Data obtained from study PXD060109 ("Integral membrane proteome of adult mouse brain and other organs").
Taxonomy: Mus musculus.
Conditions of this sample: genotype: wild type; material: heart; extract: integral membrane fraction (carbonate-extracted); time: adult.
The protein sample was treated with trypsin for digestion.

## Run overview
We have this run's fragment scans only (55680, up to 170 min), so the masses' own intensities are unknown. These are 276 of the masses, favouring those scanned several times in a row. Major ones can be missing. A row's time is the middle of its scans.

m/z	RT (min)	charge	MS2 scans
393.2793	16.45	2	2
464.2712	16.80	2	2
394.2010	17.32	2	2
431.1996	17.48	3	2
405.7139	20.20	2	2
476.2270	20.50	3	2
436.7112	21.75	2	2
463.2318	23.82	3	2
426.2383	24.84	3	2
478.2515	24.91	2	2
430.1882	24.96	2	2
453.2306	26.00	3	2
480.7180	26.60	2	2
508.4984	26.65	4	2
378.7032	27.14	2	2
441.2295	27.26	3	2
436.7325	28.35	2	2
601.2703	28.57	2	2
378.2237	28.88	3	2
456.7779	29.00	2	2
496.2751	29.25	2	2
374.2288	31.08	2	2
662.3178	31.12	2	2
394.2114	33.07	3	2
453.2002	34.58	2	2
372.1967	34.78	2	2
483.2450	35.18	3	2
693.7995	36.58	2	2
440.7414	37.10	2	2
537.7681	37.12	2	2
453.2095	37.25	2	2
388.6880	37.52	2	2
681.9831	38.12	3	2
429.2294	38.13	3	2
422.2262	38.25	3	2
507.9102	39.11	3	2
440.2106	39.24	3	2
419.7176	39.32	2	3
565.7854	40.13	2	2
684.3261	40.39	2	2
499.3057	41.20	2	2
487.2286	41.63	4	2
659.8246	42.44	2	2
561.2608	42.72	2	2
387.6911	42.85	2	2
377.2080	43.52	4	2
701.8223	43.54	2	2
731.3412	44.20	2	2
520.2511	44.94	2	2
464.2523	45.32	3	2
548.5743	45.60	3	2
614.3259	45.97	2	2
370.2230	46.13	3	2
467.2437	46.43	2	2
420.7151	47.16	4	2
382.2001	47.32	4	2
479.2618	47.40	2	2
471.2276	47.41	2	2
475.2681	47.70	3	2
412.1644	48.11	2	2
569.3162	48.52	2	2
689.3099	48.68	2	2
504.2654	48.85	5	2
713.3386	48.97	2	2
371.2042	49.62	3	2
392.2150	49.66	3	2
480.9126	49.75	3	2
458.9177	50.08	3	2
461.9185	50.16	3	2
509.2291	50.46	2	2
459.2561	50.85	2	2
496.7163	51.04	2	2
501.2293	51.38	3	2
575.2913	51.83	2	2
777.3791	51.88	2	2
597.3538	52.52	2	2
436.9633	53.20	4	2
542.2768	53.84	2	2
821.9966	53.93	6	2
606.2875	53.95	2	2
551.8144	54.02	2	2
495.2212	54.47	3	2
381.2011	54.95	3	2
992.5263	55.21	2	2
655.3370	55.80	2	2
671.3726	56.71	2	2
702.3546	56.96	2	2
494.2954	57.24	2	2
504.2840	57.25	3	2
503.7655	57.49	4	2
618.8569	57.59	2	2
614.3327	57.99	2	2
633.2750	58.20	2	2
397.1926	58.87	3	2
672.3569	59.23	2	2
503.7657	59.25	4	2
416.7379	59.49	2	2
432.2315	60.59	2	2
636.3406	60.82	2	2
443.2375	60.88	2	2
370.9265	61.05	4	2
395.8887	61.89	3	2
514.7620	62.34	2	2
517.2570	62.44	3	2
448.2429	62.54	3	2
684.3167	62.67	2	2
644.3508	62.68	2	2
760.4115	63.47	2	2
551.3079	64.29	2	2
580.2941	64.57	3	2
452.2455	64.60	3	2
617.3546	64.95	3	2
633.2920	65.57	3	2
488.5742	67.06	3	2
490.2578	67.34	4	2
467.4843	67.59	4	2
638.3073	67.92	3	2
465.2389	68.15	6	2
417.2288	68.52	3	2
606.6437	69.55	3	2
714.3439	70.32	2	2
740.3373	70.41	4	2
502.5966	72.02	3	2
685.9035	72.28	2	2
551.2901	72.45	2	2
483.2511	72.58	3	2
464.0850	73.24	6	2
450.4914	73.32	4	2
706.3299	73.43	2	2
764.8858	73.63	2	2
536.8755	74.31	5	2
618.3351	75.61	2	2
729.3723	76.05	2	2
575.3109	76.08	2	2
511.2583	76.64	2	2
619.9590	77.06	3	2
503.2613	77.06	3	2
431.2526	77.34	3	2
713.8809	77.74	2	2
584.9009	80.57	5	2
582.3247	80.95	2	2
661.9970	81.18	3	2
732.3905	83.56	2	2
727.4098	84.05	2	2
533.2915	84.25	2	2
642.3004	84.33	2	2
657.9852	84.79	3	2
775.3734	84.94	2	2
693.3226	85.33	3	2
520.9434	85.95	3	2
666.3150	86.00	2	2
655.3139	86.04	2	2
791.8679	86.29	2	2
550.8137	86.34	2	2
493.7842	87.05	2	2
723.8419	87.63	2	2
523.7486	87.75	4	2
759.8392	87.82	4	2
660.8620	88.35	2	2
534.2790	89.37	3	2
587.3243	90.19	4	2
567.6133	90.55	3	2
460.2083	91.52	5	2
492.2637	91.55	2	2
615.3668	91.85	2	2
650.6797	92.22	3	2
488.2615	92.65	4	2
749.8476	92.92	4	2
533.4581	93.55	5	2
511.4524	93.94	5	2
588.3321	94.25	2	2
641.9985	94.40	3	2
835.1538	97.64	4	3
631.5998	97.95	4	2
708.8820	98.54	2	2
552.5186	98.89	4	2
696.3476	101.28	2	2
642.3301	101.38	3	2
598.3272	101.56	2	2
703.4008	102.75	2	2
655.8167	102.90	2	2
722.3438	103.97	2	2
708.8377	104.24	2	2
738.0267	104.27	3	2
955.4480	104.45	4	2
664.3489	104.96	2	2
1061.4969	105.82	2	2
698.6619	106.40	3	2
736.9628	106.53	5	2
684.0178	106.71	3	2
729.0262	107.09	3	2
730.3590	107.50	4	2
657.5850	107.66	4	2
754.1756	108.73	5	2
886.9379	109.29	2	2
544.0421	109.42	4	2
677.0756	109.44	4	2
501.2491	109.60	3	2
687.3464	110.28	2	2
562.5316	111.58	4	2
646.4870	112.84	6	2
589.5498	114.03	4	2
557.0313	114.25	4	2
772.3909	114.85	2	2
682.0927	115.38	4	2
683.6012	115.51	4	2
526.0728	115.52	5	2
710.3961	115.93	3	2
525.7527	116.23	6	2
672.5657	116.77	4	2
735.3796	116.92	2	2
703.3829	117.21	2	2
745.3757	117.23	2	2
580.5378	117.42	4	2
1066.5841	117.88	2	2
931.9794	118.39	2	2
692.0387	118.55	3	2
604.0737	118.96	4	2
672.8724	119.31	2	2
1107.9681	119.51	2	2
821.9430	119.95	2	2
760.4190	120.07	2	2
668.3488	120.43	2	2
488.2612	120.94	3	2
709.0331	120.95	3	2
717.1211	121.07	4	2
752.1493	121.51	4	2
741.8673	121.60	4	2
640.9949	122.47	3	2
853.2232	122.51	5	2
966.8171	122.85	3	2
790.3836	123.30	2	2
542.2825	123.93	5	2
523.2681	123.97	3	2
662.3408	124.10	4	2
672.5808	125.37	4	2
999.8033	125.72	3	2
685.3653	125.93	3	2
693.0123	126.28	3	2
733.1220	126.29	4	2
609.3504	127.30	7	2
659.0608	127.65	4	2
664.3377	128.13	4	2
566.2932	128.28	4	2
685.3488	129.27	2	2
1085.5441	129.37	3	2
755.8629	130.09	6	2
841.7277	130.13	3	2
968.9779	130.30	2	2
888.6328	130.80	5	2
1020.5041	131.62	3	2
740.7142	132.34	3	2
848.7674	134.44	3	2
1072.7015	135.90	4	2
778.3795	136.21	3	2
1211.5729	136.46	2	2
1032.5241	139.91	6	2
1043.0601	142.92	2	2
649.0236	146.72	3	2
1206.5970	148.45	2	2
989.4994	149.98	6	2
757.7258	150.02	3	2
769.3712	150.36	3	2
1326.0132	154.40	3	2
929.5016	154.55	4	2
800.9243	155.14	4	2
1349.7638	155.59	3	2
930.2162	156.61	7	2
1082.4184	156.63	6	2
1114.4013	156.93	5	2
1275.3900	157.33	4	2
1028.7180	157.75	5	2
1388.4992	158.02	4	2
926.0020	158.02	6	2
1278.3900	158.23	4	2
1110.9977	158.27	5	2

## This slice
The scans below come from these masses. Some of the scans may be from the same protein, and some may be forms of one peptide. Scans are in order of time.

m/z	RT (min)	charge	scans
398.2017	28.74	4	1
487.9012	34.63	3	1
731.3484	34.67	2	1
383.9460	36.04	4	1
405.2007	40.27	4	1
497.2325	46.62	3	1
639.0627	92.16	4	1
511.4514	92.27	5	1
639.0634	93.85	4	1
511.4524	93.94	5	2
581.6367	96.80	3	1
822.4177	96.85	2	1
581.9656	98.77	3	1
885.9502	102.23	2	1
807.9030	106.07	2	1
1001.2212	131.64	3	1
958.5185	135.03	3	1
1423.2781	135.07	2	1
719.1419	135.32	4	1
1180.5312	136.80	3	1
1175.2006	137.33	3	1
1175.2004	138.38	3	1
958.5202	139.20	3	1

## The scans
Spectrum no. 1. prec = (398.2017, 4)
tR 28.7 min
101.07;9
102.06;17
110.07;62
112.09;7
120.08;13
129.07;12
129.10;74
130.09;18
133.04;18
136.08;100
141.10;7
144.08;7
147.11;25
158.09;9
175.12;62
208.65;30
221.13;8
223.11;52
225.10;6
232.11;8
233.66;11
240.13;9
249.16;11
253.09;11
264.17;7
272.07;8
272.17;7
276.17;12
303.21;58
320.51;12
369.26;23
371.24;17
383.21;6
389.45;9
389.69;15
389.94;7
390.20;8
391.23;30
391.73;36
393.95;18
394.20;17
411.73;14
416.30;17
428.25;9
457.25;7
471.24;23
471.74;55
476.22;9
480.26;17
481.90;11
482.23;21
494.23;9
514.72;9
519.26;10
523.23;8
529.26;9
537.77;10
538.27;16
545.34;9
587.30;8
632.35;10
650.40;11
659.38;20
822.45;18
Proposed peptides:
  KQC[+57.0215]VDHYNEIKR (confidence 0.99)
Peak annotations: 136.08 = imm(Y), 175.12 = y1, 110.07 = imm(H), 303.21 = y2, 471.74 = y7-17^2, 208.65 = y3^2, 659.38 = y5, 133.04 = imm(C(cam)), 822.45 = y6, 393.95 = precursor-17^4, 480.26 = y7^2, 102.06 = imm(E), 394.20 = precursor-17^4 M+1, 416.30 = y3, 411.73 = y6^2, 120.08 = b2-18^2, 320.51 = y7^3, 253.09 = int DH, 537.77 = y8^2, 545.34 = y4, 514.72 = b8-17^2, 101.07 = imm(Q), 158.09 = y1-17, 240.13 = b2-17, 523.23 = b8^2, 587.30 = y9^2, 264.17 = y4-18^2, 112.09 = imm(R-17), 225.10 = int DH-28

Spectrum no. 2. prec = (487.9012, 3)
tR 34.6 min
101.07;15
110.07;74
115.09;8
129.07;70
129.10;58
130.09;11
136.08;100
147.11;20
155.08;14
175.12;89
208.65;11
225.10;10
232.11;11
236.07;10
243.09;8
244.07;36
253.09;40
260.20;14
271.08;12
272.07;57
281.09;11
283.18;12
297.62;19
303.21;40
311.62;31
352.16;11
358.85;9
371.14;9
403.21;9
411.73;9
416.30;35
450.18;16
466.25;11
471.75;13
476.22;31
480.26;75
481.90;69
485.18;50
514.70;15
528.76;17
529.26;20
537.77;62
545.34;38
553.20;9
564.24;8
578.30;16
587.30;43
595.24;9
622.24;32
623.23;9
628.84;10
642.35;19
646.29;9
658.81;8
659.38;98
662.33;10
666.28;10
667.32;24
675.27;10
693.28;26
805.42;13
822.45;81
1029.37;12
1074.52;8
Relative to scan 1, this peptide measures about 128.10 Da lighter. Recurring here: scan 1's y3^2, y4, y5, y6, y6^2, y7^2, y8^2 and y9^2.
Proposed peptides:
  QC[+57.0215]VDHYNEIKR (confidence 0.99)
Peak annotations: 136.08 = imm(Y), 659.38 = y5, 175.12 = y1, 822.45 = y6, 480.26 = y7^2, 110.07 = imm(H), 481.90 = precursor-18^3, 537.77 = y8^2, 272.07 = b2-17, 485.18 = b4-18, 587.30 = y9^2, 303.21 = y2, 253.09 = int DH, 545.34 = y4, 416.30 = y3, 622.24 = b5-18, 311.62 = b5-18^2, 667.32 = y10^2, 529.26 = y8-17^2, 642.35 = y5-17, 528.76 = y8-18^2, 578.30 = y9-18^2, 450.18 = b7-18^2, 514.70 = b8-18^2, 101.07 = a1, 805.42 = y6-17, 471.75 = y7-17^2, 271.08 = b2-18, 1029.37 = b8-17, 352.16 = int VDH, 208.65 = y3^2, 225.10 = int DH-28, 623.23 = b5-17, 371.14 = b3-17, 411.73 = y6^2, 403.21 = y6-17^2, 358.85 = y8^3, 658.81 = y10-17^2, 1074.52 = y8

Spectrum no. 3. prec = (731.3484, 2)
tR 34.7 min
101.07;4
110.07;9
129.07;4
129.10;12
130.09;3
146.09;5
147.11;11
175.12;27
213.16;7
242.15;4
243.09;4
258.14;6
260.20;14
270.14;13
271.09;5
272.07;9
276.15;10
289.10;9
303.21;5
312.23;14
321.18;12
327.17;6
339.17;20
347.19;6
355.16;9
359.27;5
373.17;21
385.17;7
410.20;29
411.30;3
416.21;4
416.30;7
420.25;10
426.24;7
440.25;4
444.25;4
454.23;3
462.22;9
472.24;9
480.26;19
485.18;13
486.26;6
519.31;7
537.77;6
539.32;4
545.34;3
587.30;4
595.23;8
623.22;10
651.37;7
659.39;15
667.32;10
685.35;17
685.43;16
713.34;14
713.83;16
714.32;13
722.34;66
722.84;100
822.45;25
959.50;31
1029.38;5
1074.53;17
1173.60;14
Same neutral mass as scan 2, at another charge and at about the same time. Recurring here: that scan's y4, y5, y6, y7^2, y8, y8^2, y9^2 and y10^2.
Proposed peptides:
  QC[+57.0215]VDHYNEIKR (confidence 0.99)
Peak annotations: 722.84 = precursor-17^2, 722.34 = precursor-18^2, 959.50 = y7, 175.12 = y1, 822.45 = y6, 480.26 = y7^2, 1074.53 = y8, 659.39 = y5, 1173.60 = y9, 485.18 = b4-18, 623.22 = b5-17, 667.32 = y10^2, 272.07 = b2-17, 289.10 = b2, 110.07 = imm(H), 416.30 = y3, 537.77 = y8^2, 1029.38 = b8-17, 271.09 = b2-18, 303.21 = y2, 587.30 = y9^2, 101.07 = a1, 545.34 = y4

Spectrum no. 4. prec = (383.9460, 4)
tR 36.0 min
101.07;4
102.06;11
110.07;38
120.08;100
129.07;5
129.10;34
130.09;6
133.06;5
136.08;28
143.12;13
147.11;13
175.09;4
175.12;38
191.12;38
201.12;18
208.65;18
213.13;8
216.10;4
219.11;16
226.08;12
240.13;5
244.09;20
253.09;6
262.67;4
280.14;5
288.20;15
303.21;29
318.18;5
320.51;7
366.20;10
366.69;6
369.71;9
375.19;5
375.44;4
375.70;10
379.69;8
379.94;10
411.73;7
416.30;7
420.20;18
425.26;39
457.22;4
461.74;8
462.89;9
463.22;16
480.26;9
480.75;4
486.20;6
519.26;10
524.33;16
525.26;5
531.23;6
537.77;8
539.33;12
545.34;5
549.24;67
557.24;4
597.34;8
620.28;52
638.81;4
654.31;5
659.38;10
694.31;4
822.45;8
Relative to scan 1, this peptide measures about 57.02 Da lighter. Recurring here: that scan's y3^2, y4, y5, y6, y6^2, y7^2, y7^3 and y8^2.
Proposed peptides:
  KQCVDHYNEIKR (confidence 0.99)
Peak annotations: 120.08 = b2-18^2, 110.07 = imm(H), 175.12 = y1, 303.21 = y2, 136.08 = imm(Y), 208.65 = y3^2, 102.06 = imm(E), 379.94 = precursor-17^4 M+1, 659.38 = y5, 480.26 = y7^2, 379.69 = precursor-17^4, 537.77 = y8^2, 822.45 = y6, 416.30 = y3, 411.73 = y6^2, 320.51 = y7^3, 486.20 = b8-17^2, 240.13 = b2-17, 545.34 = y4, 557.24 = b5-17, 101.07 = imm(Q), 638.81 = y10^2

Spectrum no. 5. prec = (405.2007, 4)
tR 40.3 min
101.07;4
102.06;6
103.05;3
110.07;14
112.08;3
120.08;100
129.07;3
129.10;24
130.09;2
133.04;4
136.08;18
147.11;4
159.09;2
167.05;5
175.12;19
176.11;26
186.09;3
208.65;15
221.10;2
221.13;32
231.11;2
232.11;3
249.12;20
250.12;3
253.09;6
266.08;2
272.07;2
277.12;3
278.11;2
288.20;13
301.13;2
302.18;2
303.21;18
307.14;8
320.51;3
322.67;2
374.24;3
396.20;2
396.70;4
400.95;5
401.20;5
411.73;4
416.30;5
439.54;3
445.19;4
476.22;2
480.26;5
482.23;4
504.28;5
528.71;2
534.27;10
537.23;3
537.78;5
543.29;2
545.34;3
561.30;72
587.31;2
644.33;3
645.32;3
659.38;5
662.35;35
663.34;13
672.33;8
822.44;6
Proposed peptides:
  K[+27.9949]QC[+57.0215]VDHYNEIKR (confidence 0.45)
  [+27.9949]-KQC[+57.0215]VDHYNEIKR (confidence 0.25)
The fragments leave the site open.
Peak annotations (best match): 129.10 = a1, 175.12 = y1, 303.21 = y2, 136.08 = imm(Y), 208.65 = y3^2, 110.07 = imm(H), 822.44 = y6, 102.06 = imm(E), 480.26 = y7^2, 401.20 = precursor-17^4 M+1, 659.38 = y5, 400.95 = precursor-17^4, 537.78 = y8^2, 416.30 = y3, 101.07 = imm(Q), 133.04 = imm(C(cam)), 411.73 = y6^2, 545.34 = y4, 537.23 = b8^2, 320.51 = y7^3, 587.31 = y9^2, 528.71 = b8-17^2

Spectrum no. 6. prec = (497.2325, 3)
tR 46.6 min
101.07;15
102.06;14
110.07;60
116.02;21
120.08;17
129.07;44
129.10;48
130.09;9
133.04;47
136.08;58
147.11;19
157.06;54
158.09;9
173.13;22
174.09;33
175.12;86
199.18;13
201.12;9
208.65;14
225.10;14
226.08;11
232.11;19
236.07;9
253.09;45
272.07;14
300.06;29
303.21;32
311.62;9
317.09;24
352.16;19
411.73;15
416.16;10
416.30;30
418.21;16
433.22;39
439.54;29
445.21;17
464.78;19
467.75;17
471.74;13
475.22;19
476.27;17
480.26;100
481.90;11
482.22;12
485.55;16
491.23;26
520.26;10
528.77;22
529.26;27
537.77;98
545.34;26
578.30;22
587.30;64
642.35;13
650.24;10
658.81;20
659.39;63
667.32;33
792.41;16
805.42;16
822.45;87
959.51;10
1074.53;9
Against scan 3, the neutral mass is about 27.99 Da heavier. Recurring here: scan 3's y5, y6, y7, y7^2, y8, y8^2, y9^2 and y10^2. Moved by the same mass: scan 3's b2 to 317.09.
Proposed peptides:
  [+27.9949]-QC[+57.0215]VDHYNEIKR (confidence 0.90)
Peak annotations: 480.26 = y7^2, 537.77 = y8^2, 822.45 = y6, 175.12 = y1, 587.30 = y9^2, 659.39 = y5, 110.07 = imm(H), 136.08 = imm(Y), 157.06 = b1, 133.04 = imm(C(cam)), 253.09 = int DH, 129.07 = a1, 667.32 = y10^2, 303.21 = y2, 416.30 = y3, 300.06 = b2-17, 529.26 = y8-17^2, 545.34 = y4, 491.23 = precursor-18^3, 317.09 = b2, 578.30 = y9-18^2, 528.77 = y8-18^2, 658.81 = y10-17^2, 352.16 = int VDH, 805.42 = y6-17, 411.73 = y6^2, 101.07 = imm(Q), 208.65 = y3^2, 225.10 = int DH-28, 102.06 = imm(E), 471.74 = y7-17^2, 642.35 = y5-17, 959.51 = y7, 416.16 = b3, 650.24 = b5-18, 1074.53 = y8, 158.09 = y1-17

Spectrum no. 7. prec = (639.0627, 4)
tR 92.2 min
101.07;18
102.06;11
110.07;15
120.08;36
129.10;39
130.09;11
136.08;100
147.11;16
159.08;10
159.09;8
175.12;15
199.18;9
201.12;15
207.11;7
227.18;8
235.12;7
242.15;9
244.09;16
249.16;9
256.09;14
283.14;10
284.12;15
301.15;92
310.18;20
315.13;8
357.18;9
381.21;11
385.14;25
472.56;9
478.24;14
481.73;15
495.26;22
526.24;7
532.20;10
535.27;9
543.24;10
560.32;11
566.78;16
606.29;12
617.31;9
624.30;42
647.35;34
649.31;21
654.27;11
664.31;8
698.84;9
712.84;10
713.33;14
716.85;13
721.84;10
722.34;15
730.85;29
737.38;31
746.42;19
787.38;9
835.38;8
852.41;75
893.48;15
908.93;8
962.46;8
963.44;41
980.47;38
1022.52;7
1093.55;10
Proposed peptides:
  KGDPHEM[+15.9949]KVTSAYLQDIENAYK (confidence 0.99)
Peak annotations: 136.08 = imm(Y), 301.15 = b3, 852.41 = y7, 624.30 = y5, 963.44 = y8-17, 129.10 = y1-18, 980.47 = y8, 737.38 = y6, 730.85 = b13^2, 495.26 = y4, 649.31 = b12^2, 310.18 = y2, 101.07 = imm(Q), 147.11 = y1, 244.09 = int QD, 201.12 = int VT, 481.73 = y8-18^2, 110.07 = imm(H), 284.12 = b3-17, 722.34 = b13-17^2, 606.29 = b16^3, 130.09 = y1-17, 102.06 = imm(E), 381.21 = y3, 159.08 = int SA, 721.84 = b13-18^2, 1093.55 = y9, 283.14 = b3-18, 535.27 = b5, 787.38 = b14^2, 698.84 = y12-18^2, 242.15 = int LQ, 357.18 = int LQD, 908.93 = b16^2, 835.38 = y7-17, 315.13 = int ENA, 962.46 = y8-18

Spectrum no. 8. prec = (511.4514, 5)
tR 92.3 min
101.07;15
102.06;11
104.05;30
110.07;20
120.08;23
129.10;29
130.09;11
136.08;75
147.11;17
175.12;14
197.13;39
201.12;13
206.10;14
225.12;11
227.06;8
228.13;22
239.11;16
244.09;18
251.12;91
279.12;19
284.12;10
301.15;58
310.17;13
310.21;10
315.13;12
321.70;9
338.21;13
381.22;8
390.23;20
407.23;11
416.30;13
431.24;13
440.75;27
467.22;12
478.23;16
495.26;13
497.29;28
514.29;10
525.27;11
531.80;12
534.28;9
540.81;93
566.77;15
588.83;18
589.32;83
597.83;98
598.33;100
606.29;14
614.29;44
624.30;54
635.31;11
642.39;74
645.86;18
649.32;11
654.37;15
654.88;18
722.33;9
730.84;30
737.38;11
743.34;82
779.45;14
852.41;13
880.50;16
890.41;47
The same neutral mass as scan 7, at another charge and at about the same time. The peaks in common include that scan's b16^3, y1, y2, y3, y4, y5, y6 and y7.
Proposed peptides:
  KGDPHEM[+15.9949]KVTSAYLQDIENAYK (confidence 0.90)
Peak annotations: 136.08 = imm(Y), 301.15 = b3, 624.30 = y5, 730.84 = b13^2, 104.05 = imm(M), 129.10 = y1-18, 110.07 = imm(H), 147.11 = y1, 478.23 = y4-17, 101.07 = imm(Q), 606.29 = b16^3, 852.41 = y7, 310.17 = y2, 495.26 = y4, 315.13 = int ENA, 130.09 = y1-17, 649.32 = b12^2, 737.38 = y6, 102.06 = imm(E), 284.12 = b3-17, 722.33 = b13-17^2, 381.22 = y3
Apparently also in the isolation window: MFEFYER (2+), giving 175.12 = y1, 279.12 = b2, 467.22 = y3, 614.29 = y4, 743.34 = y5, 890.41 = y6

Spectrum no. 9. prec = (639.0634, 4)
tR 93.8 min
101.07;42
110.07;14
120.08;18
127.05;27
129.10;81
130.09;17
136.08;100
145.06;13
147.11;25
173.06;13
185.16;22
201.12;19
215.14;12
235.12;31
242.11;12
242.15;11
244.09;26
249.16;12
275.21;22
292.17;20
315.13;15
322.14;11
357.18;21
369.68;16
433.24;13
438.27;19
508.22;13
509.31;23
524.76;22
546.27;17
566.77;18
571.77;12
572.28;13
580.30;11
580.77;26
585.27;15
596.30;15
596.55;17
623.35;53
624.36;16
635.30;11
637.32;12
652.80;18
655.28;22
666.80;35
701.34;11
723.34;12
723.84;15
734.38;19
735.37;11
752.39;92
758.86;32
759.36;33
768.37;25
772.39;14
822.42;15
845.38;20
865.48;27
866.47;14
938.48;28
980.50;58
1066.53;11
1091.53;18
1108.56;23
Proposed peptides:
  GDPHEM[+15.9949]KVTSAYLQDIENAYKK (confidence 0.99)
Peak annotations: 136.08 = imm(Y), 752.39 = y6, 129.10 = y1-18, 980.50 = y8, 623.35 = y5, 101.07 = imm(Q), 666.80 = b12^2, 235.12 = int PH, 865.48 = y7, 244.09 = int QD, 147.11 = y1, 509.31 = y4, 1108.56 = y9, 275.21 = y2, 357.18 = int LQD, 292.17 = int YK, 438.27 = y3, 734.38 = y6-18, 201.12 = int VT, 1091.53 = y9-17, 130.09 = y1-17, 546.27 = y9-17^2, 822.42 = y14^2, 315.13 = int ENA, 585.27 = b11^2, 723.84 = b13^2 M+1, 110.07 = imm(H), 145.06 = a2, 433.24 = y7^2, 173.06 = b2, 242.11 = a3, 723.34 = b13^2, 322.14 = int SAY, 242.15 = int LQ, 735.37 = y6-17

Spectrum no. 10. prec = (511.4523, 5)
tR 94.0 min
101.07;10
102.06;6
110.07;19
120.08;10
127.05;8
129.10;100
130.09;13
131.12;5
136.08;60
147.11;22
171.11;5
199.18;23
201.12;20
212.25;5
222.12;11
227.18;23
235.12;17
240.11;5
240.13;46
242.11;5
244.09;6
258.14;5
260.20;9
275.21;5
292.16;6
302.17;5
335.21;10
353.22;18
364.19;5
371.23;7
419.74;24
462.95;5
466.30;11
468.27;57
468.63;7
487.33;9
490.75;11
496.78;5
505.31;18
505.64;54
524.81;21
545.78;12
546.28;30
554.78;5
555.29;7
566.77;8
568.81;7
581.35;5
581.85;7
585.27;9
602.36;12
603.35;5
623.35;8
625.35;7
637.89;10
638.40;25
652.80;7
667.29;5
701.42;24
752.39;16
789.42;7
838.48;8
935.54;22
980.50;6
The same neutral mass as scan 9, in a different charge state and at about the same time. The peaks in common include that scan's b11^2, y1, y2, y5, y6 and y8.
Proposed peptides:
  GDPHEM[+15.9949]KVTSAYLQDIENAYKK (confidence 0.90)
Peak annotations: 129.10 = y1-18, 136.08 = imm(Y), 546.28 = y9-17^2, 147.11 = y1, 110.07 = imm(H), 752.39 = y6, 130.09 = y1-17, 545.78 = y9-18^2, 490.75 = y8^2, 101.07 = imm(Q), 585.27 = b11^2, 623.35 = y5, 102.06 = imm(E), 980.50 = y8, 242.11 = a3, 275.21 = y2, 554.78 = y9^2
Apparently also in the isolation window: EKLILPHVDVQLK (3+), giving 258.14 = b2, 260.20 = y2, 371.23 = b3, 487.33 = y4, 701.42 = y6, 838.48 = y7

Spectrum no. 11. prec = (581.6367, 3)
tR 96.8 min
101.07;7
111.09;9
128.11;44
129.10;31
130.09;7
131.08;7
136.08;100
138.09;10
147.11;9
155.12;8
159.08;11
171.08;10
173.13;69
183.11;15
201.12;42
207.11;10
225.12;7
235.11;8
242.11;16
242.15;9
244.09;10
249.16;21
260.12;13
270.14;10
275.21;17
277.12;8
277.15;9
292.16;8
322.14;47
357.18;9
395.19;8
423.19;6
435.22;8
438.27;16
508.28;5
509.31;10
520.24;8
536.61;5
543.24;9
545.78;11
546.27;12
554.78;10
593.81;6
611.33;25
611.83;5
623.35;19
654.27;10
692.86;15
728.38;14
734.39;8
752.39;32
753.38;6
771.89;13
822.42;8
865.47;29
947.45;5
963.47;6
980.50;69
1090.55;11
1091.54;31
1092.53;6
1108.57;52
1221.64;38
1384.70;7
Against scan 9, the neutral mass is about 810.34 Da lighter. The peaks in common include scan 9's y3, y4, y5, y6, y7, y8, y9 and y14^2.
Proposed peptides:
  VTSAYLQDIENAYKK (confidence 0.99)
Peak annotations: 136.08 = imm(Y), 980.50 = y8, 173.13 = a2, 1108.57 = y9, 322.14 = int SAY, 201.12 = b2, 1221.64 = y10, 752.39 = y6, 129.10 = y1-18, 1091.54 = y9-17, 865.47 = y7, 611.33 = y10^2, 249.16 = int YL-28, 623.35 = y5, 275.21 = y2, 242.11 = int TSA-18, 438.27 = y3, 692.86 = y11^2, 183.11 = b2-18, 728.38 = y12^2, 260.12 = int TSA, 771.89 = y13^2, 546.27 = y9-17^2, 545.78 = y9-18^2, 159.08 = int SA, 1090.55 = y9-18, 244.09 = int QD, 270.14 = b3-18, 554.78 = y9^2, 509.31 = y4, 207.11 = int AY-28, 242.15 = int LQ, 277.15 = int YL, 147.11 = y1, 357.18 = int LQD, 822.42 = y14^2, 520.24 = int YLQD, 235.11 = int AY, 734.39 = y6-18, 292.16 = int YK, 435.22 = int SAYL, 131.08 = int SA-28, 130.09 = y1-17, 101.07 = imm(Q), 1384.70 = y11, 423.19 = int TSAY, 963.47 = y8-17

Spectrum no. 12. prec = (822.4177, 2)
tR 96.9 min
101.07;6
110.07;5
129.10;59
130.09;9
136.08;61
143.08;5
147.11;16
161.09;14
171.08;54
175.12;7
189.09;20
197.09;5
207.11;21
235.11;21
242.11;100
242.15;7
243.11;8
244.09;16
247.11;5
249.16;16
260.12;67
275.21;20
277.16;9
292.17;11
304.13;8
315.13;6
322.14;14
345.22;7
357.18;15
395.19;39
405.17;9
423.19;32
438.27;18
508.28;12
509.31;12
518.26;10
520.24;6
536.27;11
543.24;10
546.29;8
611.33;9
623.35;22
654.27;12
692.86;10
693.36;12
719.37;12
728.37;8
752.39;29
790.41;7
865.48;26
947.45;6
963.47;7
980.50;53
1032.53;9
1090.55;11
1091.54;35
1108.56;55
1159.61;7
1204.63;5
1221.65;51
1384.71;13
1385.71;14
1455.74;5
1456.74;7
Compared with scan 11, the neutral mass is about 99.07 Da lighter. The peaks in common include that scan's y7, y8, y9, y10, y10^2, y11, y11^2 and y12^2.
Proposed peptides:
  TSAYLQDIENAYKK (confidence 0.99)
Peak annotations: 242.11 = b3-18, 260.12 = b3, 136.08 = imm(Y), 129.10 = y1-18, 1108.56 = y9, 171.08 = b2-18, 980.50 = y8, 1221.65 = y10, 395.19 = a4, 1091.54 = y9-17, 423.19 = b4, 752.39 = y6, 865.48 = y7, 623.35 = y5, 207.11 = int AY-28, 235.11 = int AY, 189.09 = b2, 275.21 = y2, 438.27 = y3, 244.09 = int QD, 147.11 = y1, 249.16 = int YL-28, 357.18 = int LQD, 1385.71 = y11 M+1, 161.09 = a2, 322.14 = int SAY, 1384.71 = y11, 719.37 = y12-18^2, 509.31 = y4, 693.36 = y11^2 M+1, 508.28 = a5, 1090.55 = y9-18, 536.27 = b5, 292.17 = int YK, 692.86 = y11^2, 518.26 = b5-18, 130.09 = y1-17, 611.33 = y10^2, 277.16 = int YL, 304.13 = int SAY-18, 728.37 = y12^2, 242.15 = int LQ, 963.47 = y8-17, 1456.74 = y12 M+1, 520.24 = int YLQD, 315.13 = int ENA, 101.07 = imm(Q), 1455.74 = y12, 1204.63 = y10-17

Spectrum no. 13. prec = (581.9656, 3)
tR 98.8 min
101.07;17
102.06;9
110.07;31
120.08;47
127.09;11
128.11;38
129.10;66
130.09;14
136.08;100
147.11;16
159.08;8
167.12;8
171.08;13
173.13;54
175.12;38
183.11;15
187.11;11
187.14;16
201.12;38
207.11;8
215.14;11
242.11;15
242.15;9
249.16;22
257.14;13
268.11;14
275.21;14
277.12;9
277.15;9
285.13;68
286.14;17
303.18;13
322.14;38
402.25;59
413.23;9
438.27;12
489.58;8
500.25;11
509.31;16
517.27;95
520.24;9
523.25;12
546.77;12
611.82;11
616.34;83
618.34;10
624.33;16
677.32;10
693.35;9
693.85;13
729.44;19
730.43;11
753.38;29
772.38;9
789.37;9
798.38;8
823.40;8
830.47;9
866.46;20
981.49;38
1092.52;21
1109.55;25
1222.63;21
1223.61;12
Compared with scan 11, this peptide measures about 0.99 Da heavier. Shared peaks include scan 11's b2, y1, y2, y3 and y4. Shifted by that mass: that scan's y5 to 624.33, y6 to 753.38, y7 to 866.46, y8 to 981.49, y9 to 1109.55.
Proposed peptides:
  VTSAYLQDIEN[+0.9840]AYKK (confidence 0.99)
Peak annotations: 136.08 = imm(Y), 129.10 = y1-18, 173.13 = a2, 322.14 = int SAY, 981.49 = y8, 201.12 = b2, 753.38 = y6, 1109.55 = y9, 1092.52 = y9-17, 1222.63 = y10, 866.46 = y7, 101.07 = imm(Q), 624.33 = y5, 509.31 = y4, 147.11 = y1, 183.11 = b2-18, 275.21 = y2, 130.09 = y1-17, 693.85 = y11^2 M+1, 438.27 = y3, 546.77 = y9-17^2, 611.82 = y10^2, 772.38 = y13^2, 520.24 = int YLQD, 693.35 = y11^2, 102.06 = imm(E)

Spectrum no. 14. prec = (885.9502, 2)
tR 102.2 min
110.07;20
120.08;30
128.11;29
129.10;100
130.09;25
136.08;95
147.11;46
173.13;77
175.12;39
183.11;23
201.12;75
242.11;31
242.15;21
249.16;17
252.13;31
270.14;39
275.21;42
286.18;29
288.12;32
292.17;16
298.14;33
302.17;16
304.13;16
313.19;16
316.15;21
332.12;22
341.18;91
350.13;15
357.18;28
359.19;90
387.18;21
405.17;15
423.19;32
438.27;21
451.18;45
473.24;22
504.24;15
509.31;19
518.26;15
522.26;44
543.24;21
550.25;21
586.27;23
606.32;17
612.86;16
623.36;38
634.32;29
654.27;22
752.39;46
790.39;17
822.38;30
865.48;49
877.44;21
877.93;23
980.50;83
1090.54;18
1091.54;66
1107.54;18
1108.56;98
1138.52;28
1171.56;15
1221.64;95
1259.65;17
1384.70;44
Compared with scan 11, this peptide measures about 28.00 Da heavier. Shared peaks include that scan's y4, y5, y6, y7, y8, y9, y10 and y11.
Proposed peptides:
  VTS[+27.9949]AYLQDIENAYKK (confidence 0.85)
Peak annotations: 129.10 = y1-18, 1108.56 = y9, 1221.64 = y10, 136.08 = imm(Y), 359.19 = a4, 980.50 = y8, 173.13 = a2, 201.12 = b2, 1091.54 = y9-17, 865.48 = y7, 147.11 = y1, 752.39 = y6, 451.18 = int TS[+27.9949]AY, 1384.70 = y11, 522.26 = a5, 275.21 = y2, 623.36 = y5, 298.14 = b3-18, 288.12 = int TS[+27.9949]A, 357.18 = int LQD, 130.09 = y1-17, 183.11 = b2-18, 332.12 = int S[+27.9949]AY-18, 877.44 = precursor-17^2, 242.15 = int LQ, 550.25 = b5, 316.15 = b3, 387.18 = b4, 438.27 = y3, 509.31 = y4, 1090.54 = y9-18, 606.32 = y5-17, 292.17 = int YK, 350.13 = int S[+27.9949]AY

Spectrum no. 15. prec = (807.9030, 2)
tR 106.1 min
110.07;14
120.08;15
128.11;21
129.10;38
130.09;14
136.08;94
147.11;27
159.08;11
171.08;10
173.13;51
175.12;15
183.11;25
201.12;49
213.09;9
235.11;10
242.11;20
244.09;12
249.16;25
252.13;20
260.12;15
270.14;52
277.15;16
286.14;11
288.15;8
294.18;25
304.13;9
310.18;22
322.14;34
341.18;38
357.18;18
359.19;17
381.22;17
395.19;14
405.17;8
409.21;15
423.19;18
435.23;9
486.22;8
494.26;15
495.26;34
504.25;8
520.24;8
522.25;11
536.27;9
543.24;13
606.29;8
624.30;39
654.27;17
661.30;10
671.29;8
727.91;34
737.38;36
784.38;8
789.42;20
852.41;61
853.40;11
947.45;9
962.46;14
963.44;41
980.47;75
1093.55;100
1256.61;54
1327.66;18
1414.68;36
Compared with scan 11, this peptide measures about 128.10 Da lighter. Recurring here: that scan's b2 and y1. Shifted by that mass: scan 11's y3 to 310.18 (y2 here), y4 to 381.22 (y3 here), y5 to 495.26 (y4 here), y6 to 624.30 (y5 here), y7 to 737.38 (y6 here).
Proposed peptides:
  VTSAYLQDIENAYK (confidence 0.99)
Peak annotations: 1093.55 = y9, 136.08 = imm(Y), 980.47 = y8, 852.41 = y7, 1256.61 = y10, 270.14 = b3-18, 173.13 = a2, 201.12 = b2, 963.44 = y8-17, 624.30 = y5, 129.10 = y1-18, 341.18 = b4-18, 1414.68 = y12, 737.38 = y6, 322.14 = int SAY, 495.26 = y4, 147.11 = y1, 183.11 = b2-18, 249.16 = int YL-28, 310.18 = y2, 242.11 = int TSA-18, 1327.66 = y11, 423.19 = int TSAY, 357.18 = int LQD, 381.22 = y3, 359.19 = b4, 277.15 = int YL, 260.12 = int TSA, 962.46 = y8-18, 130.09 = y1-17, 244.09 = int QD, 159.08 = int SA, 235.11 = int AY, 304.13 = int SAY-18, 435.23 = int SAYL, 486.22 = int QDIE, 504.25 = b5-18, 520.24 = int YLQD, 606.29 = y5-18, 288.15 = b3

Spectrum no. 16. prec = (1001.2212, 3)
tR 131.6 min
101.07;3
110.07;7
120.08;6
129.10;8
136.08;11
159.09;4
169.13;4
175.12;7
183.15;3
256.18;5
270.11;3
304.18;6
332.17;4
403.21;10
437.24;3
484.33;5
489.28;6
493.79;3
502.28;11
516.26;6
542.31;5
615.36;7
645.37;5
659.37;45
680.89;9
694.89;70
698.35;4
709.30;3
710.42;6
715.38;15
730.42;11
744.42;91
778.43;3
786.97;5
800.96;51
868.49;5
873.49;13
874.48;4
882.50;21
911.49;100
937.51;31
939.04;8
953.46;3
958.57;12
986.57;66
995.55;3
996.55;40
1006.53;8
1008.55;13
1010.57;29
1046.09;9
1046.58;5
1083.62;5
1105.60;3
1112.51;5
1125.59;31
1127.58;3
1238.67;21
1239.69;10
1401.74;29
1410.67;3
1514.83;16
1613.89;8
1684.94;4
Proposed peptides:
  RLTLPEYLPPHAVIYIDVPVPEVQSR (confidence 0.99)
Peak annotations: 911.49 = y8, 744.42 = b13^2, 694.89 = b12^2, 986.57 = b8, 800.96 = b14^2, 659.37 = b11^2, 996.55 = b17^2, 1125.59 = y10, 1401.74 = y12, 1010.57 = y9, 1238.67 = y11, 882.50 = b15^2, 1514.83 = y13, 715.38 = y6, 873.49 = b7, 1008.55 = y18^2, 958.57 = a8, 136.08 = imm(Y), 502.28 = int PPHAV, 403.21 = int PPHA, 1046.09 = b18^2, 939.04 = b16^2, 1613.89 = y14, 110.07 = imm(H), 175.12 = y1, 615.36 = int PPHAVI, 489.28 = y4, 710.42 = b6, 542.31 = b9^2, 484.33 = b4, 1083.62 = b9, 698.35 = y6-17, 1684.94 = y15, 332.17 = int PPH, 101.07 = imm(Q), 437.24 = b7^2, 493.79 = b8^2, 995.55 = precursor-17^3

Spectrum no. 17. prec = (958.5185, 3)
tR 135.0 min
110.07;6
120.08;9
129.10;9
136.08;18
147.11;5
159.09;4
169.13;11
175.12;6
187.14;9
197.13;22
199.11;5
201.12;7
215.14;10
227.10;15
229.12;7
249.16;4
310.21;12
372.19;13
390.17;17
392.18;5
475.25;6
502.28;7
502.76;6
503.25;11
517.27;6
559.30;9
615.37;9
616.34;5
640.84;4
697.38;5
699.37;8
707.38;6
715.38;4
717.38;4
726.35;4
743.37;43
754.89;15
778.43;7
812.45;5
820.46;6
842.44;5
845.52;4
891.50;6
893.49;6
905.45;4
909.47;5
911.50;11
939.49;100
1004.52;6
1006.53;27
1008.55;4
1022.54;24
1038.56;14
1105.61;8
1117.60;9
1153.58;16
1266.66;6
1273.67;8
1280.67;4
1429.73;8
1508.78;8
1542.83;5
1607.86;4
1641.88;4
Proposed peptides:
  LTLPEYLPPHAVIYIDVPVPEVQS[+27.9949]R (confidence 0.85)
Peak annotations: 939.49 = y8, 743.37 = y6, 1022.54 = y18^2, 197.13 = b2-18, 136.08 = imm(Y), 390.17 = int PEY, 1153.58 = y10, 227.10 = int PE, 1038.56 = y9, 372.19 = y6^2, 310.21 = b3-18, 503.25 = int LPEY, 215.14 = b2, 187.14 = a2, 615.37 = int PPHAVI, 699.37 = b6-18, 1429.73 = y12, 1105.61 = b20-18^2, 1273.67 = y22^2, 229.12 = int ID, 201.12 = int ID-28, 502.28 = int PPHAV, 110.07 = imm(H), 517.27 = y4, 175.12 = y1, 1266.66 = y11, 392.18 = int YID, 812.45 = b7-18, 842.44 = y7, 1542.83 = y13, 199.11 = int PE-28, 715.38 = y12^2, 726.35 = y6-17, 717.38 = b6, 1607.86 = b14, 1641.88 = y14

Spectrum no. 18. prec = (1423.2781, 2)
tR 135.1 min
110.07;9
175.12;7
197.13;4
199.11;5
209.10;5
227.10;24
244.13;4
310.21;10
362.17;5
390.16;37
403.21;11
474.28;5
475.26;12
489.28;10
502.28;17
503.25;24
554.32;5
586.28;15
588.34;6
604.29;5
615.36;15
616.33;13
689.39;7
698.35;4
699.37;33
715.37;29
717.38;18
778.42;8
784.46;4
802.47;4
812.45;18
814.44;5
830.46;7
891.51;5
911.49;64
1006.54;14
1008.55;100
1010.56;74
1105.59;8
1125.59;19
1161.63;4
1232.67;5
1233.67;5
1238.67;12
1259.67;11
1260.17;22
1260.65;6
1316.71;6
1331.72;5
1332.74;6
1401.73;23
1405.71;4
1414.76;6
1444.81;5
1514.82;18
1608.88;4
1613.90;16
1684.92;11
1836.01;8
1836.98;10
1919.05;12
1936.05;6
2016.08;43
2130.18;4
Relative to scan 17, the neutral mass is about 27.99 Da lighter. The peaks in common include that scan's b6 and y1. Shifted by that mass: scan 17's y4 to 489.28, y6 to 715.37, y7 to 814.44, y8 to 911.49, y9 to 1010.56.
Proposed peptides:
  LTLPEYLPPHAVIYIDVPVPEVQSR (confidence 0.99)
Peak annotations: 1008.55 = y18^2, 1010.56 = y9, 911.49 = y8, 2016.08 = y18, 390.16 = int PEY, 699.37 = b6-18, 715.37 = y6, 503.25 = int LPEY, 227.10 = int PE, 1401.73 = y12, 1260.17 = y22^2 M+1, 1125.59 = y10, 717.38 = b6, 812.45 = b7-18, 1514.82 = y13, 502.28 = int PPHAV, 1613.90 = y14, 615.36 = int PPHAVI, 1919.05 = y17, 1238.67 = y11, 1684.92 = y15, 1259.67 = y22^2, 403.21 = int PPHA, 489.28 = y4, 310.21 = b3-18, 110.07 = imm(H), 1836.01 = b16, 689.39 = a6, 830.46 = b7, 175.12 = y1, 1414.76 = precursor-17^2, 1332.74 = b12 M+1, 1331.72 = b12, 1233.67 = b11 M+1, 814.44 = y7, 1444.81 = b13, 1232.67 = b11, 199.11 = int PE-28, 554.32 = b5, 209.10 = int HA, 698.35 = y6-17, 802.47 = a7, 197.13 = b2-18, 1161.63 = b10

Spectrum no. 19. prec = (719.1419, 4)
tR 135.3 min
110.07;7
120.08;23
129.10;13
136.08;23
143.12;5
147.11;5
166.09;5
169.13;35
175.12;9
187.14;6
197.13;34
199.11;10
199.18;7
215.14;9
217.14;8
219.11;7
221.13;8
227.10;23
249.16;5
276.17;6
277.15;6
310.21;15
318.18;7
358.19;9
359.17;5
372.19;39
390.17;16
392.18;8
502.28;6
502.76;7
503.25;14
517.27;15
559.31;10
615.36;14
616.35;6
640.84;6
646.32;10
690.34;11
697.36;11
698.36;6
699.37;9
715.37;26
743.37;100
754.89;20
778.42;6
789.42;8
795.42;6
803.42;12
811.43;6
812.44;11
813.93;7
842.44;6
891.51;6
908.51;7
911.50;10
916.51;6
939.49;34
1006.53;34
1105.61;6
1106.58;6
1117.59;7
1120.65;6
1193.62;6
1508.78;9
Proposed peptides:
  LTLPEYLPPHAVIYIDVPVPEVQS[+27.9949]R (confidence 0.40)
Peak annotations: 743.37 = y6, 372.19 = y6^2, 197.13 = b2-18, 939.49 = y8, 715.37 = y12^2, 136.08 = imm(Y), 227.10 = int PE, 390.17 = int PEY, 310.21 = b3-18, 517.27 = y4, 615.36 = int PPHAVI, 503.25 = int LPEY, 199.11 = int PE-28, 646.32 = y5, 699.37 = b6-18, 175.12 = y1, 215.14 = b2, 392.18 = int YID, 110.07 = imm(H), 502.28 = int PPHAV, 842.44 = y7, 187.14 = a2, 1105.61 = b20-18^2, 277.15 = int YL, 249.16 = int YL-28

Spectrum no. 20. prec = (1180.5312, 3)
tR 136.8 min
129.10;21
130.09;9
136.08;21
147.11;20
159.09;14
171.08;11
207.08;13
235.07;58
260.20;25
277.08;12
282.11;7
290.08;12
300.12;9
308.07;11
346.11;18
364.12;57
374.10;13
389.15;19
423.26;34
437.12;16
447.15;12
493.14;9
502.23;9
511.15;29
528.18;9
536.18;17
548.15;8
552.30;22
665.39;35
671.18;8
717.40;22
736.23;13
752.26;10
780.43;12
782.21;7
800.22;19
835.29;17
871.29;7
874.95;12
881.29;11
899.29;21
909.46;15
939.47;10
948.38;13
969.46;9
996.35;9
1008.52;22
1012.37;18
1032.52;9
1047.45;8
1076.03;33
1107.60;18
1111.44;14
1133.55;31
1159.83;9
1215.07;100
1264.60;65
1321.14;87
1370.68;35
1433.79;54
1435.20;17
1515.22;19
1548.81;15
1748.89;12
Proposed peptides:
  M[+15.9949]SEM[+15.9949]C[+57.0215]EVLVYDSWEAEDPTKVVEDIEYLK (confidence 0.99)
Peak annotations: 1215.07 = y20^2, 1321.14 = y22^2, 1264.60 = y21^2, 235.07 = b2, 364.12 = b3, 1433.79 = y12, 665.39 = y5, 1370.68 = y23^2, 423.26 = y3, 1076.03 = y18^2, 1133.55 = y19^2, 511.15 = b4, 260.20 = y2, 717.40 = y12^2, 552.30 = y4, 1008.52 = y8, 899.29 = b7, 136.08 = imm(Y), 129.10 = y1-18, 147.11 = y1, 800.22 = b6, 389.15 = int C[+57.0215]EV, 1515.22 = y25^2, 1012.37 = b8, 1107.60 = y9, 346.11 = b3-18, 1435.20 = y24^2, 835.29 = b7-64, 536.18 = int M[+15.9949]C[+57.0215]EV, 437.12 = int EM[+15.9949]C[+57.0215], 1548.81 = y13, 909.46 = y7, 1111.44 = b9, 159.09 = imm(W), 736.23 = b6-64, 207.08 = a2, 948.38 = b8-64, 290.08 = int C[+57.0215]E, 874.95 = y15^2, 277.08 = int EM[+15.9949], 1748.89 = y15, 447.15 = b4-64, 171.08 = b2-64, 308.07 = int M[+15.9949]C[+57.0215], 881.29 = b7-18, 939.47 = y16^2, 300.12 = b3-64, 1032.52 = y17^2, 502.23 = int C[+57.0215]EVL, 130.09 = y1-17, 493.14 = b4-18, 671.18 = b5, 1047.45 = b9-64, 871.29 = a7, 782.21 = b6-18

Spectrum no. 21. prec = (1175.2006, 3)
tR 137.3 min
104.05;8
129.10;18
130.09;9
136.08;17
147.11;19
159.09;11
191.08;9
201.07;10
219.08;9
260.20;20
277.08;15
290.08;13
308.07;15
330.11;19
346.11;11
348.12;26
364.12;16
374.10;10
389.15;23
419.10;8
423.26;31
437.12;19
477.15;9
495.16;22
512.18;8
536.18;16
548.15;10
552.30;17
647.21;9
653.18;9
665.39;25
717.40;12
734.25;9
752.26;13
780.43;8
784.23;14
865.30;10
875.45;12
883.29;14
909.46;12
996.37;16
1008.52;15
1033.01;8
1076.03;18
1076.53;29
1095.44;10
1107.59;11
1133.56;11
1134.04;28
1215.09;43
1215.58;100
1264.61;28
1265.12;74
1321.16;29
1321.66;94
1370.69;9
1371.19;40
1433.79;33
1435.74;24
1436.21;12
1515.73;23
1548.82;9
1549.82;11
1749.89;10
Compared with scan 20, the neutral mass is about 15.99 Da lighter. The peaks in common include scan 20's y12, y12^2, y13, y18^2, y20^2, y21^2, y22^2 and y23^2. Shifted by that mass: scan 20's b2 to 219.08, b3 to 348.12, b4 to 495.16, b6 to 784.23, b7 to 883.29.
Proposed peptides:
  MSEM[+15.9949]C[+57.0215]EVLVYDSWEAEDPTKVVEDIEYLK (confidence 0.98)
Peak annotations: 1265.12 = y21^2 M+1, 1215.09 = y20^2, 1433.79 = y12, 423.26 = y3, 1321.16 = y22^2, 1076.53 = y18^2 M+1, 1264.61 = y21^2, 348.12 = b3, 665.39 = y5, 389.15 = int C[+57.0215]EV, 495.16 = b4, 260.20 = y2, 330.11 = b3-18, 147.11 = y1, 437.12 = int EM[+15.9949]C[+57.0215], 129.10 = y1-18, 1076.03 = y18^2, 552.30 = y4, 136.08 = imm(Y), 536.18 = int M[+15.9949]C[+57.0215]EV, 996.37 = b8, 364.12 = int SEM[+15.9949], 1008.52 = y8, 308.07 = int M[+15.9949]C[+57.0215], 277.08 = int EM[+15.9949], 784.23 = b6, 883.29 = b7, 290.08 = int C[+57.0215]E, 717.40 = y12^2, 909.46 = y7, 1107.59 = y9, 1549.82 = y13 M+1, 346.11 = int SEM[+15.9949]-18, 159.09 = imm(W), 201.07 = b2-18, 1095.44 = b9, 1548.82 = y13, 191.08 = a2, 130.09 = y1-17, 219.08 = b2, 1370.69 = y23^2, 477.15 = b4-18, 419.10 = int EM[+15.9949]C[+57.0215]-18, 104.05 = imm(M)

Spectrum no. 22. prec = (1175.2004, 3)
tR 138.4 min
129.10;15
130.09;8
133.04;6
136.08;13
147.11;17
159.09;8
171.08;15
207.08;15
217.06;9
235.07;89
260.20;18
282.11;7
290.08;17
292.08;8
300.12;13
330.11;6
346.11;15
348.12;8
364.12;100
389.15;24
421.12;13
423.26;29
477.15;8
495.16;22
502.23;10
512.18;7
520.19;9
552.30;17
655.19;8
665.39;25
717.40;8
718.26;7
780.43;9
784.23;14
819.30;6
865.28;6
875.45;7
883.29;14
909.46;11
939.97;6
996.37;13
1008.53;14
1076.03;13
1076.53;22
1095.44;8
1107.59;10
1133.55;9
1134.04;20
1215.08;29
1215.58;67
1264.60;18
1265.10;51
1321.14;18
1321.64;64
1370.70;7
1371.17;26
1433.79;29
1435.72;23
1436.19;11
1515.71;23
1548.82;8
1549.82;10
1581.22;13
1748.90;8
Same precursor as scan 21. A modification may sit on another residue here, which would move the fragments between the two sites. The peaks in common include that scan's y12, y12^2, y13, y18^2, y20^2, y21^2, y22^2 and y23^2.
Proposed peptides:
  M[+15.9949]SEMC[+57.0215]EVLVYDSWEAEDPTKVVEDIEYLK (confidence 0.98)
Peak annotations: 364.12 = b3, 235.07 = b2, 1215.58 = y20^2 M+1, 1265.10 = y21^2 M+1, 1215.08 = y20^2, 1433.79 = y12, 423.26 = y3, 665.39 = y5, 389.15 = int C[+57.0215]EV, 1076.53 = y18^2 M+1, 495.16 = b4, 1264.60 = y21^2, 1321.14 = y22^2, 260.20 = y2, 552.30 = y4, 290.08 = int C[+57.0215]E, 147.11 = y1, 129.10 = y1-18, 207.08 = a2, 171.08 = b2-64, 346.11 = b3-18, 1008.53 = y8, 784.23 = b6, 883.29 = b7, 136.08 = imm(Y), 300.12 = b3-64, 1076.03 = y18^2, 996.37 = b8, 421.12 = int EMC[+57.0215], 909.46 = y7, 1549.82 = y13 M+1, 1107.59 = y9, 502.23 = int C[+57.0215]EVL, 217.06 = b2-18, 520.19 = int MC[+57.0215]EV, 1133.55 = y19^2, 1548.82 = y13, 130.09 = y1-17, 159.09 = imm(W), 717.40 = y12^2, 1748.90 = y15, 348.12 = int SEM, 292.08 = int MC[+57.0215], 1095.44 = b9, 655.19 = b5, 477.15 = b4-18, 1370.70 = y23^2, 819.30 = b7-64, 865.28 = b7-18, 330.11 = int SEM-18, 133.04 = imm(C(cam))

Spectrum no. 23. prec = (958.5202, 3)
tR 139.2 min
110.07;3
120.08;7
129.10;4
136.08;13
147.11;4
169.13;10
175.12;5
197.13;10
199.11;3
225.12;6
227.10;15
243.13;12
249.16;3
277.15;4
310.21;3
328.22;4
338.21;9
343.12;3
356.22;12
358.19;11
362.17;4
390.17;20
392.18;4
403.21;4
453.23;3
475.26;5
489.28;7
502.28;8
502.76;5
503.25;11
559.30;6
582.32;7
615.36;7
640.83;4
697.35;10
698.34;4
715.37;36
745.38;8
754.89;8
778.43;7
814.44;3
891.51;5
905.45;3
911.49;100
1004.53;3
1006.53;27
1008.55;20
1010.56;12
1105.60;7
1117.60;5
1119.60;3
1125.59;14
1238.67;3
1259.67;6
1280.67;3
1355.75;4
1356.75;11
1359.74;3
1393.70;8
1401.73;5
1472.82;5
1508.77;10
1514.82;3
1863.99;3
Against scan 18, this peptide measures about 28.00 Da heavier. The peaks in common include scan 18's y8, y9, y10, y11, y12, y13, y18^2 and y22^2. Shifted by that mass: scan 18's b5 to 582.32, b6 to 745.38, b12 to 1359.74, b13 to 1472.82, b16 to 1863.99.
Proposed peptides:
  [+27.9949]-LTLPEYLPPHAVIYIDVPVPEVQSR (confidence 0.80)
  LT[+27.9949]LPEYLPPHAVIYIDVPVPEVQSR (confidence 0.05)
The fragments leave the site open.
Peak annotations (best match): 911.49 = y8, 715.37 = y6, 390.17 = int PEY, 1008.55 = y18^2, 227.10 = int PE, 1125.59 = y10, 136.08 = imm(Y), 1010.56 = y9, 243.13 = b2, 356.22 = b3, 503.25 = int LPEY, 358.19 = y6^2, 197.13 = int VP, 169.13 = int VP-28, 338.21 = b3-18, 502.28 = int PPHAV, 745.38 = b6, 615.36 = int PPHAVI, 489.28 = y4, 582.32 = b5, 1259.67 = y22^2, 225.12 = b2-18, 1401.73 = y12, 1472.82 = b13, 175.12 = y1, 328.22 = a3, 403.21 = int PPHA, 698.34 = y6-17, 392.18 = int YID, 277.15 = int YL, 1238.67 = y11, 814.44 = y7, 1119.60 = b20-18^2, 1863.99 = b16, 249.16 = int YL-28, 199.11 = int PE-28, 110.07 = imm(H), 1514.82 = y13, 1359.74 = b12

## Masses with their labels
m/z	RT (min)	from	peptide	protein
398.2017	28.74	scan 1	KQC[+57.0215]VDHYNEIKR	Ndufa10
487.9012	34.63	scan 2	QC[+57.0215]VDHYNEIKR	Ndufa10
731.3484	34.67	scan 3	QC[+57.0215]VDHYNEIKR	Ndufa10
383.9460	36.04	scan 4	KQCVDHYNEIKR	Ndufa10
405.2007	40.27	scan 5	K[+27.9949]QC[+57.0215]VDHYNEIKR (only a guess)	Ndufa10, if the peptide is right
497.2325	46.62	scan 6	[+27.9949]-QC[+57.0215]VDHYNEIKR	Ndufa10
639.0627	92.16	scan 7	KGDPHEM[+15.9949]KVTSAYLQDIENAYK	Ndufa10
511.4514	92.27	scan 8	KGDPHEM[+15.9949]KVTSAYLQDIENAYK	Ndufa10
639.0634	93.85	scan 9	GDPHEM[+15.9949]KVTSAYLQDIENAYKK	Ndufa10
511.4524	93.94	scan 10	GDPHEM[+15.9949]KVTSAYLQDIENAYKK	Ndufa10
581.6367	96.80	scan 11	VTSAYLQDIENAYKK	Ndufa10
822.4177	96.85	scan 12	TSAYLQDIENAYKK	Ndufa10
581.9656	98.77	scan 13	VTSAYLQDIEN[+0.9840]AYKK	Ndufa10
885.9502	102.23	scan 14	VTS[+27.9949]AYLQDIENAYKK	Ndufa10
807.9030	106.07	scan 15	VTSAYLQDIENAYK	Ndufa10
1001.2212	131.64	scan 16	RLTLPEYLPPHAVIYIDVPVPEVQSR	Ndufa10
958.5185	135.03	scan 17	LTLPEYLPPHAVIYIDVPVPEVQS[+27.9949]R	Ndufa10
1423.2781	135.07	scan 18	LTLPEYLPPHAVIYIDVPVPEVQSR	Ndufa10
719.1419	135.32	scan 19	LTLPEYLPPHAVIYIDVPVPEVQS[+27.9949]R (only a guess)	Ndufa10, if the peptide is right
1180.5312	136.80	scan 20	M[+15.9949]SEM[+15.9949]C[+57.0215]EVLVYDSWEAEDPTKVVEDIEYLK	Ndufa10
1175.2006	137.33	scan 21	MSEM[+15.9949]C[+57.0215]EVLVYDSWEAEDPTKVVEDIEYLK	Ndufa10
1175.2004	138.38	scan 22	M[+15.9949]SEMC[+57.0215]EVLVYDSWEAEDPTKVVEDIEYLK	Ndufa10
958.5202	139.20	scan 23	[+27.9949]-LTLPEYLPPHAVIYIDVPVPEVQSR (site uncertain)	Ndufa10

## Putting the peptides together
- Scans 1, 2, 3, 4, 6, 7, 8, 9, 10, 11, 12, 13, 14, 15, 16, 17, 18, 20, 21, 22 and 23: 10 peptides of NADH dehydrogenase [ubiquinone] 1 alpha subcomplex subunit 10, mitochondrial (Ndufa10, Q99LC3). These scans cover residues 181-217, 221-243 and 249-277 of its 355 residues. Scans 5 and 19 may belong here too.